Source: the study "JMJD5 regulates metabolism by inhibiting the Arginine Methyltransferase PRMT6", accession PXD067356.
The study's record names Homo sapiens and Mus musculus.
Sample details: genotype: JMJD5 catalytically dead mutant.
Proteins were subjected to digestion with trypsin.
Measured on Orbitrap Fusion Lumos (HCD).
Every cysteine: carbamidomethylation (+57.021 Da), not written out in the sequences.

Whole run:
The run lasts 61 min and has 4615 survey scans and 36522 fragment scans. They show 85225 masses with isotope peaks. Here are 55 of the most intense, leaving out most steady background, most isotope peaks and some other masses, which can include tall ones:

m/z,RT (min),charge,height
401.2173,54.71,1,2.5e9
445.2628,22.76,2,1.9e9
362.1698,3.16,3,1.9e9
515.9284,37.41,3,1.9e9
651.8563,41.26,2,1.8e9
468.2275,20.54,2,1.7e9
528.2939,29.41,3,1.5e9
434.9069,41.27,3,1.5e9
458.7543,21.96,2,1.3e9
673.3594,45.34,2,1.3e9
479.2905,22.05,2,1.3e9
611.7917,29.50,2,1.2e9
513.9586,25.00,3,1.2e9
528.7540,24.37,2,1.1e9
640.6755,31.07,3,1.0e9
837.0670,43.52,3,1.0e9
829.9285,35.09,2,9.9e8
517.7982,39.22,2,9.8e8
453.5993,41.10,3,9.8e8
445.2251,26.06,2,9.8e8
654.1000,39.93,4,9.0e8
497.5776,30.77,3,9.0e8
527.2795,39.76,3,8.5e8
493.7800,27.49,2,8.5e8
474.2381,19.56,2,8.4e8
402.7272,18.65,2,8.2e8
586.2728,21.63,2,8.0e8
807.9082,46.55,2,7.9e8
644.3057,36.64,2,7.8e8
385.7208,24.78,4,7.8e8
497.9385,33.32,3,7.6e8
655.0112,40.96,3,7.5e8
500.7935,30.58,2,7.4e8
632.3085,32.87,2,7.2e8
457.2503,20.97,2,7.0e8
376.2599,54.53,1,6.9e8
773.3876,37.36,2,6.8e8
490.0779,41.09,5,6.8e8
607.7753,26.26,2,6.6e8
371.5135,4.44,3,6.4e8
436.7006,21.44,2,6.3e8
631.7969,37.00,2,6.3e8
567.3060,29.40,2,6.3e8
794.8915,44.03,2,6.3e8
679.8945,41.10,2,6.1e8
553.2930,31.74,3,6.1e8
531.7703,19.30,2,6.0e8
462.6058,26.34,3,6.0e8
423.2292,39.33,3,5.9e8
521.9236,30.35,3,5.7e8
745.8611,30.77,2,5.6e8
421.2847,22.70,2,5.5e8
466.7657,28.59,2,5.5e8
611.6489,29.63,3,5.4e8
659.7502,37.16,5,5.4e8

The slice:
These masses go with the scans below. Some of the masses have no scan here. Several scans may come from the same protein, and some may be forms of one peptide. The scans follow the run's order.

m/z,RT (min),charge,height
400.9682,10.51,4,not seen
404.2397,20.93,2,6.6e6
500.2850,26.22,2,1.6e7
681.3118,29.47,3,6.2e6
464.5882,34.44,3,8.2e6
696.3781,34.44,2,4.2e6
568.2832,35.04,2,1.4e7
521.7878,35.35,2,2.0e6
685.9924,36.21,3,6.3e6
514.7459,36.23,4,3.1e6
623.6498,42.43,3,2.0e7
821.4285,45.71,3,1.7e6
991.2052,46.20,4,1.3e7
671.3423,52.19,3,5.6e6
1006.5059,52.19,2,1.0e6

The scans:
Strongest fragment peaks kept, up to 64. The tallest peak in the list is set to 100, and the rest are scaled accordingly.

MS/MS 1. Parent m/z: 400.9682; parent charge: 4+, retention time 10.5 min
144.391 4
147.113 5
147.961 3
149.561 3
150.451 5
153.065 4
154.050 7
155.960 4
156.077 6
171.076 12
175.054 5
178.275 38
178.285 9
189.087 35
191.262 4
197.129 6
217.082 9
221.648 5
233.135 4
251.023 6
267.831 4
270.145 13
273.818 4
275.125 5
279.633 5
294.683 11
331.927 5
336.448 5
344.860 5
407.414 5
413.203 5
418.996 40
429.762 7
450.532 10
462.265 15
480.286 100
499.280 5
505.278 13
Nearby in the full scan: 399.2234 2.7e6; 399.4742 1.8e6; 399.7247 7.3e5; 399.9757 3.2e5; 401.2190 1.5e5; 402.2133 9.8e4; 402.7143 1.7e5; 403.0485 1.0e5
Matches: unassigned

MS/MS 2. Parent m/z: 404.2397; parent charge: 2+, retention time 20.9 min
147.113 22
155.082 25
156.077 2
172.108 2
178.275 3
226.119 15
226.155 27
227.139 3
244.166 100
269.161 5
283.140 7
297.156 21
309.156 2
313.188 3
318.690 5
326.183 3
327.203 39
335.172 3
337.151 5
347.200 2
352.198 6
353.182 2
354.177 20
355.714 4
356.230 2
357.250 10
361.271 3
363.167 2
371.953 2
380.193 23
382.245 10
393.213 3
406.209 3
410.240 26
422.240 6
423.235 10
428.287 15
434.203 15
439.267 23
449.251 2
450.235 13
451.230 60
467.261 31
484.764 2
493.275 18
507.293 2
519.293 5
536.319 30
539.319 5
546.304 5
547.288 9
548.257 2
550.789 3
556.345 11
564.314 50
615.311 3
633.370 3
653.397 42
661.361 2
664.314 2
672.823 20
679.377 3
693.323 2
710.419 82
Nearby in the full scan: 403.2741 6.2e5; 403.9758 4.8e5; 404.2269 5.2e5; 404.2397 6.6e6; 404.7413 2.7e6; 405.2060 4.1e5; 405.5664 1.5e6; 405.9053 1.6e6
Matches:
- PGPQALPK - strong
Ion assignments: y2 at 244.166 | y7 at 710.419 | b5 at 451.230 | b6 at 564.314 | y6 at 653.397 | y6^2+ at 327.203 | a6 at 536.319 | y2-18 at 226.155 | int PQAL at 410.240 | b2 at 155.082 | b4 at 380.193 | y1 at 147.113 | int PQA at 297.156 | int GPQA at 354.177 | int PQ at 226.119 | y4 at 428.287 | b5-17 at 434.203 | y5 at 556.345 | a5 at 423.235 | y3 at 357.250 | b6-17 at 547.288 | int GPQ at 283.140 | a4 at 352.198 | y6-17^2+ at 318.690 | y5-17 at 539.319 | b6-18 at 546.304 | y7^2+ at 355.714 | y2-17 at 227.139 | a7 at 633.370 | int QAL at 313.188 | int PQALP at 507.293 | b7 at 661.361 | b4-17 at 363.167 | y7-17^2+ at 347.200

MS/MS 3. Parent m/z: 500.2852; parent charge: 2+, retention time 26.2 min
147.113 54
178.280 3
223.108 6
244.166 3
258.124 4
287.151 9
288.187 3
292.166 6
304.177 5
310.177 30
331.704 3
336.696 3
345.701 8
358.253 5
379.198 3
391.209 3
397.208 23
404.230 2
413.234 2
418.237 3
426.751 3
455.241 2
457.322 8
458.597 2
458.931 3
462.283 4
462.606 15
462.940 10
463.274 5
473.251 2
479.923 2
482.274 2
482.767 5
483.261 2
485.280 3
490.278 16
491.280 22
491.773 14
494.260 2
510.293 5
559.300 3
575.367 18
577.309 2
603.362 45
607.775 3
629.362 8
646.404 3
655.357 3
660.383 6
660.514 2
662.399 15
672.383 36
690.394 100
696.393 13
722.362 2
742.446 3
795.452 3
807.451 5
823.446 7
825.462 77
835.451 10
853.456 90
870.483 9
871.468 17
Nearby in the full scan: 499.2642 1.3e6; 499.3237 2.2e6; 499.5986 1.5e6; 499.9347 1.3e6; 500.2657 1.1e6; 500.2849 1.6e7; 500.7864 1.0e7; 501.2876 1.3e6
Matches:
- FRSVISYK - very strong
Ion assignments: b6 at 690.394 | b7 at 853.456 | a7 at 825.462 | y1 at 147.113 | b5 at 603.362 | b6-18 at 672.383 | y2 at 310.177 | y3 at 397.208 | precursor-18^2+ at 491.280 | a5 at 575.367 | b4 at 490.278 | a6 at 662.399 | precursor-17^2+ at 491.773 | y6 at 696.393 | b7-18 at 835.451 | b2-17 at 287.151 | b6^2+ at 345.701 | y2-18 at 292.166 | b2 at 304.177 | y4 at 510.293 | a4 at 462.283 | b3 at 391.209 | b6-18^2+ at 336.696 | y3-18 at 379.198 | y7-17^2+ at 418.237 | y7^2+ at 426.751 | b4-17 at 473.251

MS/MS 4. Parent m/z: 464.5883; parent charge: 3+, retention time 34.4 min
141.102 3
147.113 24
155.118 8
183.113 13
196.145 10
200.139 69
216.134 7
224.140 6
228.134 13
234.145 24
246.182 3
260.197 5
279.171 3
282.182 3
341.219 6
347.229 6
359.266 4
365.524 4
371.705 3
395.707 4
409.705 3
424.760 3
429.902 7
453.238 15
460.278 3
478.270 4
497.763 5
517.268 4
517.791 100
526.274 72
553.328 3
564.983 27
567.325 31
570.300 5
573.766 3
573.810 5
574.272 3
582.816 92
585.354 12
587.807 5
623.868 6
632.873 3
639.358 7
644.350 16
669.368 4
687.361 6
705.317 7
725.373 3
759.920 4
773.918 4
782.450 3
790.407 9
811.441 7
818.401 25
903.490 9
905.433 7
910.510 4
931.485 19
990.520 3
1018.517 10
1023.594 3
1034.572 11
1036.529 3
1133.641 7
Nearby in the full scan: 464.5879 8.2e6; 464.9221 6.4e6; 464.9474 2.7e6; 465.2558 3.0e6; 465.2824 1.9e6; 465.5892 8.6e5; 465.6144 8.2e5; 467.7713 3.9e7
Matches:
- NLLGTRMQMLSK - very strong
Ion assignments: y10^2+ at 582.816 | y9^2+ at 526.274 | a2 at 200.139 | y1 at 147.113 | y2 at 234.145 | b2 at 228.134 | y11^2+ at 639.358 | y2-18 at 216.134 | y3 at 347.229 | b3 at 341.219 | y10-18^2+ at 573.810 | y8^2+ at 497.763 | y4 at 478.270 | y9-18^2+ at 517.268

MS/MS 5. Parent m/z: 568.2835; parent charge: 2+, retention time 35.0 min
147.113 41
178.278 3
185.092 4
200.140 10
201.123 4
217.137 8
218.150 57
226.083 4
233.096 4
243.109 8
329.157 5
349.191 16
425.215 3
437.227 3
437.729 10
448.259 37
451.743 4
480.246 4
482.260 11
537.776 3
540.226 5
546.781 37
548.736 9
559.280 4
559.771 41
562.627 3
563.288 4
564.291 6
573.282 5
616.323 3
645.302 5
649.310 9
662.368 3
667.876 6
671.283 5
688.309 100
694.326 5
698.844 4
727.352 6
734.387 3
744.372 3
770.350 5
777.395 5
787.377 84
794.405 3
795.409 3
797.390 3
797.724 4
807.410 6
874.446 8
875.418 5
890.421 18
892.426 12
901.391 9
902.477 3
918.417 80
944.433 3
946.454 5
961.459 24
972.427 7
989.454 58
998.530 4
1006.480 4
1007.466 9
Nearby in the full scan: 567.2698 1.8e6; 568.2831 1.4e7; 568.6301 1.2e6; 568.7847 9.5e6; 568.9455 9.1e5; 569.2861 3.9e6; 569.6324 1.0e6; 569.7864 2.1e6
Matches:
- (+43.01)-ERLMDVMAK - weak
Ion assignments: b5 at 688.309 | b6 at 787.377 | b7 at 918.417 | b8 at 989.454 | y2 at 218.150 | precursor-17^2+ at 559.771 | y1 at 147.113 | y4 at 448.259 | a8 at 961.459 | a7 at 890.421 | y3 at 349.191 | y8^2+ at 482.260 | y2-18 at 200.140 | b7-17 at 901.391 | b8-17 at 972.427 | y7 at 807.410 | b5-17 at 671.283 | y6 at 694.326 | b6-17 at 770.350 | b4 at 573.282 | b2 at 329.157 | y5 at 563.288 | precursor-18^2+ at 559.280 | y2-17 at 201.123 | b3-17 at 425.215

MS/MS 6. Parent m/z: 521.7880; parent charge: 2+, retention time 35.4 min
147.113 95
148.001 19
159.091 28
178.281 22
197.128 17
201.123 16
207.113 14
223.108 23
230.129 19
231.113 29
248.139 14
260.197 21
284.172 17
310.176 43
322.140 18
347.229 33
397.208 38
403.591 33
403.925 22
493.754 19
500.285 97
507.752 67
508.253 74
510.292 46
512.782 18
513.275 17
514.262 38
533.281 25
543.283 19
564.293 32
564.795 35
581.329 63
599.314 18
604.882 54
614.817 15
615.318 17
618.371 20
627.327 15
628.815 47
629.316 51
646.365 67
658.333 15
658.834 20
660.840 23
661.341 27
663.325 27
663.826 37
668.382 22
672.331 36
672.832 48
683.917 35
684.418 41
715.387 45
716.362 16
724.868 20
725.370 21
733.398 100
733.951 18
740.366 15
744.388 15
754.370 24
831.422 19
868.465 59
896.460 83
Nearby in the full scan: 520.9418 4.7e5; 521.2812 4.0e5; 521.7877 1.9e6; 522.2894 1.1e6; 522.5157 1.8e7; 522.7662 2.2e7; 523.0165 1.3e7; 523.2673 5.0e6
Relative to scan 3, the neutral mass is about 43.01 Da heavier. Recurring here: scan 3's y1, y2, y3 and y4. Shifted by that mass: scan 3's b4 to 533.281, b5 to 646.365, b6 to 733.398, b7 to 896.460.
Matches:
- (+43.01)-FRSVISYK - moderate
Ion assignments: b6 at 733.398 | y1 at 147.113 | b7 at 896.460 | b5 at 646.365 | a7 at 868.465 | y4 at 510.292 | b6-18 at 715.387 | y2 at 310.176 | y3 at 397.208 | b4 at 533.281 | a5 at 618.371 | precursor-18^2+ at 512.782 | precursor-17^2+ at 513.275

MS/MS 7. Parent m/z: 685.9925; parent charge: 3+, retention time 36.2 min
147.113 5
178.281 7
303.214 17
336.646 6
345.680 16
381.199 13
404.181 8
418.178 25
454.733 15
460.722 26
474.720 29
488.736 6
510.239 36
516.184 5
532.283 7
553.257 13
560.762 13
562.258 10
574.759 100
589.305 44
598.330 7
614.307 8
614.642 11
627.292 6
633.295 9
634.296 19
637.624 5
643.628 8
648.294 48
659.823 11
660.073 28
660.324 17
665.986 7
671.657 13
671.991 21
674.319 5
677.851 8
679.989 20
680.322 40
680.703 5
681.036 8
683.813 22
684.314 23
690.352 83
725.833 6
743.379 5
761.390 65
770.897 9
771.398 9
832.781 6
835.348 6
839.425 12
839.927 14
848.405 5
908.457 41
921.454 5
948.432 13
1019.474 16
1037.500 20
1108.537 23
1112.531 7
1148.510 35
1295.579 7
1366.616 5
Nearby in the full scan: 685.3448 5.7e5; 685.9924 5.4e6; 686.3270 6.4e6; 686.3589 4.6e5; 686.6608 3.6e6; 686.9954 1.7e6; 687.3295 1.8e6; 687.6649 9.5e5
Matches:
- (+43.01)-GDYHRYLAEFATGNDRK - strong
Ion assignments: b9^2+ at 574.759 | y6 at 690.352 | y7 at 761.390 | b10^2+ at 648.294 | y5 at 589.305 | y8 at 908.457 | precursor-17^3+ at 680.322 | b8^2+ at 510.239 | b9 at 1148.510 | b7^2+ at 474.720 | b6^2+ at 418.178 | y10 at 1108.537 | b11^2+ M+1 at 684.314 | b11^2+ at 683.813 | precursor-18^3+ at 679.989 | y9 at 1037.500 | y2 at 303.214 | b8 at 1019.474 | y6^2+ at 345.680 | y8^2+ at 454.733 | y14^2+ M+1 at 839.927 | b7 at 948.432 | y7^2+ at 381.199 | y14^2+ at 839.425 | y15^3+ M+1 at 614.642 | y13^2+ M+1 at 771.398 | y13^2+ at 770.897 | y15^3+ at 614.307 | y4 at 532.283 | b10 at 1295.579 | b5^2+ at 336.646 | b6 at 835.348 | b11 at 1366.616 | y1 at 147.113 | y7-18 at 743.379 | b4 at 516.184

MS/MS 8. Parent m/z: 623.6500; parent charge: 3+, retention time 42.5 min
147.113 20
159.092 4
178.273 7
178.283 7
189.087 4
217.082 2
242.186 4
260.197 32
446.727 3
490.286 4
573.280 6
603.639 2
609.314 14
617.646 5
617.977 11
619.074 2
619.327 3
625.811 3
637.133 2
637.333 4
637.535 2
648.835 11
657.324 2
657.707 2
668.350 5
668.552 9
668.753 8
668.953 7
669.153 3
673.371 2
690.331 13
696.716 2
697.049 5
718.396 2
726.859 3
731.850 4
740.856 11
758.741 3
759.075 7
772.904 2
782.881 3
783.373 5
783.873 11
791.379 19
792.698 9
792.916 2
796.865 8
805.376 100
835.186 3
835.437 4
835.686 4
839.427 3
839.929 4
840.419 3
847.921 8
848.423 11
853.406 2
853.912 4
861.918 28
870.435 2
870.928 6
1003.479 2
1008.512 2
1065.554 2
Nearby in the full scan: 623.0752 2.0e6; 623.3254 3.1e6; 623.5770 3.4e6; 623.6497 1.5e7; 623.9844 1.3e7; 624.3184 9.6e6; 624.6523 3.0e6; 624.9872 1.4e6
Matches:
- (+43.01)-MIREYRQMVETELK - strong
Ion assignments: b12^2+ at 805.376 | y2 at 260.197 | b13^2+ at 861.918 | y1 at 147.113 | b10^2+ at 690.331 | precursor-17^3+ at 617.977 | b11^2+ at 740.856 | y10^2+ at 648.835 | b12-17^2+ at 796.865 | b4 at 573.280 | precursor-18^3+ at 617.646 | b11-18^2+ at 731.850 | y13-17^2+ M+1 at 839.929 | y2-18 at 242.186 | b13-17^2+ M+1 at 853.912 | y4 at 490.286 | b6^2+ at 446.727 | y5 at 619.327 | y13-17^2+ at 839.427 | b9^2+ at 625.811 | b7-17 at 1003.479 | y6 at 718.396 | b13-17^2+ at 853.406

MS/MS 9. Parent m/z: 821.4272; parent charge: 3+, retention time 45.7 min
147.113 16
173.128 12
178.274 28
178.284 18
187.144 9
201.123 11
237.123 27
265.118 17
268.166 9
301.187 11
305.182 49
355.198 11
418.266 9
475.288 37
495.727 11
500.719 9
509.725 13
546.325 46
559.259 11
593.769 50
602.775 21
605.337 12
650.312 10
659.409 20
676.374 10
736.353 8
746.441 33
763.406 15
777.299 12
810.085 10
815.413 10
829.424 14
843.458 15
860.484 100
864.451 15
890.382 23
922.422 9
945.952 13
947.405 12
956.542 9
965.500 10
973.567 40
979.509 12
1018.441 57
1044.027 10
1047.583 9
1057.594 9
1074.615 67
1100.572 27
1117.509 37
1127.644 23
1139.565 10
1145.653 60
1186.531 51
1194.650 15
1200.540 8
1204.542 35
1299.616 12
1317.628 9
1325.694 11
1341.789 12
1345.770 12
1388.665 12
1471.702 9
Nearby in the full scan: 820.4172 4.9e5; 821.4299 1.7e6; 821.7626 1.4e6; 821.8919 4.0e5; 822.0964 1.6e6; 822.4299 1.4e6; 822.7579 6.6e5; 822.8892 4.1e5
Matches:
- TYTNHCIGAVSIATLNSIAGIGTK - very strong
Ion assignments: y9 at 860.484 | y11 at 1074.615 | y12 at 1145.653 | b9 at 1018.441 | b11-18 at 1186.531 | b11-18^2+ at 593.769 | y3 at 305.182 | y6 at 546.325 | y10 at 973.567 | b10 at 1117.509 | y5 at 475.288 | b11 at 1204.542 | y8 at 746.441 | a2 at 237.123 | b7 at 890.382 | y12-18 at 1127.644 | b11^2+ at 602.775 | y7 at 659.409 | b2 at 265.118 | y1 at 147.113 | y9-17 at 843.458 | b9^2+ at 509.725 | b12-18 at 1299.616 | y14 at 1345.770 | b8 at 947.405 | b13 at 1388.665 | b6 at 777.299 | b10^2+ at 559.259 | y4-17^2+ at 201.123 | b12-18^2+ at 650.312 | b14-18 at 1471.702 | y11-17 at 1057.594 | b12 at 1317.628 | b9-18^2+ at 500.719 | y4 at 418.266 | y10-17 at 956.542 | b14-18^2+ at 736.353

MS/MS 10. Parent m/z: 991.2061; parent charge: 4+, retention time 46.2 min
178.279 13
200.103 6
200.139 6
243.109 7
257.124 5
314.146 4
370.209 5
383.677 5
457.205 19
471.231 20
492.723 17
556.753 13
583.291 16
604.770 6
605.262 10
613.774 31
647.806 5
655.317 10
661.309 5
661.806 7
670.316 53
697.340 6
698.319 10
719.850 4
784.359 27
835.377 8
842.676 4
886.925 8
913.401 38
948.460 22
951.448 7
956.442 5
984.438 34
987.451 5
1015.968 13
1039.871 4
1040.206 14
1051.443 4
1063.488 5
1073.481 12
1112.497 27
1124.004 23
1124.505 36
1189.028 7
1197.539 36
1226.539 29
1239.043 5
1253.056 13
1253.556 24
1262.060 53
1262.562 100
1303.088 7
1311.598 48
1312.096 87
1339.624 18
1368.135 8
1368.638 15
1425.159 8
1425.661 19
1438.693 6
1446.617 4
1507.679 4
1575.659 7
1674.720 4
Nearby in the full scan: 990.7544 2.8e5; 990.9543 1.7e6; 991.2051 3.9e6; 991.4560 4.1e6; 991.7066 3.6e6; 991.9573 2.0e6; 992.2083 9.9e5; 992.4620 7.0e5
Matches:
- ARENPSEEAQNLVEFTDEEGYGRYLDLHDCYLK at M+1 - very strong
Ion assignments: y20^2+ M+1 at 1262.562 | b23^2+ M+1 at 1312.096 | b12^2+ at 670.316 | y20^2+ at 1262.060 | b23^2+ at 1311.598 | b8 at 913.401 | y19^2+ at 1197.539 | y18^2+ M+1 at 1124.505 | b9 at 984.438 | b11^2+ at 613.774 | b11 at 1226.539 | b7 at 784.359 | b10 at 1112.497 | y20-17^2+ at 1253.556 | y18^2+ at 1124.004 | y7 at 948.460 | b4 at 471.231 | b8^2+ at 457.205 | y23^2+ M+1 at 1425.661 | b12 at 1339.624 | b9^2+ at 492.723 | y4 at 583.291 | y22^2+ M+1 at 1368.638 | b10^2+ at 556.753 | y16^2+ at 1015.968 | y20-18^2+ at 1253.056 | y17^2+ at 1073.481 | b11-17^2+ at 605.262 | b6 at 655.317 | y5 at 698.319 | y23^2+ at 1425.159 | y6 at 835.377 | y14^2+ at 886.925 | y22^2+ at 1368.135 | y15^2+ at 951.448 | b12-17^2+ at 661.806 | y19-17^2+ at 1189.028 | int QN at 243.109 | b23-17^2+ at 1303.088 | b13 at 1438.693 | b11-18^2+ at 604.770 | int AQ at 200.103 | y8 at 1063.488 | b12-18^2+ at 661.309 | a9 at 956.442 | b7-18^2+ at 383.677 | b13^2+ at 719.850 | int AQN at 314.146

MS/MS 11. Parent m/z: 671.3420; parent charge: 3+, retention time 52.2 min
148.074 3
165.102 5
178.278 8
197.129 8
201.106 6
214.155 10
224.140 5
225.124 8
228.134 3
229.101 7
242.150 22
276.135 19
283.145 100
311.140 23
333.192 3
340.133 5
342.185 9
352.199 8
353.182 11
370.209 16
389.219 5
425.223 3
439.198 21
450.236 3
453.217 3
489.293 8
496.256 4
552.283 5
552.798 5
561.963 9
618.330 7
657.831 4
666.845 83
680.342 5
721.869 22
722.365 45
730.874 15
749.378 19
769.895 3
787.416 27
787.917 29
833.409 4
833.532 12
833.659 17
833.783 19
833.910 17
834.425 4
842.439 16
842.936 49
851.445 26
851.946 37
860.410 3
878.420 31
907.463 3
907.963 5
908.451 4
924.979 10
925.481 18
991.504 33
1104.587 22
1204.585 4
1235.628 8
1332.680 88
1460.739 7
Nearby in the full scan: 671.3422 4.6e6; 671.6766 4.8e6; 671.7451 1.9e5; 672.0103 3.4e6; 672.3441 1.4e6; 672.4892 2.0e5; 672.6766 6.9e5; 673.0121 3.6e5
Matches:
- YFQLQPMLLEMERWK - very strong
Ion assignments: a2 at 283.145 | y10 at 1332.680 | y10^2+ at 666.845 | y13-17^2+ at 842.936 | y11-17^2+ at 722.365 | y13^2+ M+1 at 851.946 | y7 at 991.504 | y6 at 878.420 | y12^2+ M+1 at 787.917 | y12^2+ at 787.416 | y13^2+ at 851.445 | b2 at 311.140 | y11-18^2+ at 721.869 | int QL at 242.150 | y8 at 1104.587 | b3 at 439.198 | int FQ at 276.135 | y5 at 749.378 | y14^2+ M+1 at 925.481 | int QLQ at 370.209 | y13-18^2+ at 842.439 | y11^2+ at 730.874 | int QL-28 at 214.155 | y14^2+ at 924.979 | int PML at 342.185 | y9 at 1235.628 | y3 at 489.293 | y11 at 1460.739 | y4 at 618.330 | int PM at 229.101 | int PM-28 at 201.106 | b5 at 680.342 | b4 at 552.283 | int FQL at 389.219 | y8^2+ at 552.798 | y7^2+ at 496.256 | y2 at 333.192 | y6-18 at 860.410

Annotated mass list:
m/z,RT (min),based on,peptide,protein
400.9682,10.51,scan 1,unknown,-
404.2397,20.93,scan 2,PGPQALPK,-
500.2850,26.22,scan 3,FRSVISYK,ATP5F1C
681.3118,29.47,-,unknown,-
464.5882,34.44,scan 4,NLLGTRMQMLSK,Kctd1
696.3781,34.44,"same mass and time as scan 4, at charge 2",NLLGTRMQMLSK,Kctd1
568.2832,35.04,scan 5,(+43.01)-ERLMDVMAK (uncertain),"SF3A3, if the peptide is right"
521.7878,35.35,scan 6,(+43.01)-FRSVISYK (uncertain),"ATP5F1C, if the peptide is right"
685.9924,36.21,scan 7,(+43.01)-GDYHRYLAEFATGNDRK,YWHAE
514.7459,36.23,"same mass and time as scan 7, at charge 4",(+43.01)-GDYHRYLAEFATGNDRK,YWHAE
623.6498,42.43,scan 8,(+43.01)-MIREYRQMVETELK,YWHAE
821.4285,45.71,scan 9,TYTNHCIGAVSIATLNSIAGIGTK,Kctd1
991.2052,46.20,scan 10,ARENPSEEAQNLVEFTDEEGYGRYLDLHDCYLK at M+1,SF3A3
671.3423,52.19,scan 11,YFQLQPMLLEMERWK,Kctd1
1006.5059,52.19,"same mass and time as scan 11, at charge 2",YFQLQPMLLEMERWK,Kctd1

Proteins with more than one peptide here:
- Scans 4, 9 and 11: 3 peptides of Potassium channel tetramerisation domain containing 1 (Kctd1, E9Q6T9, Mus musculus). These scans cover residues 424-435, 442-465 and 718-732 of its 861 residues.
- Scans 7 and 8: 2 peptides of 14-3-3 protein epsilon (YWHAE, P62258). These scans cover residues 81-94 and 126-142 of its 255 residues.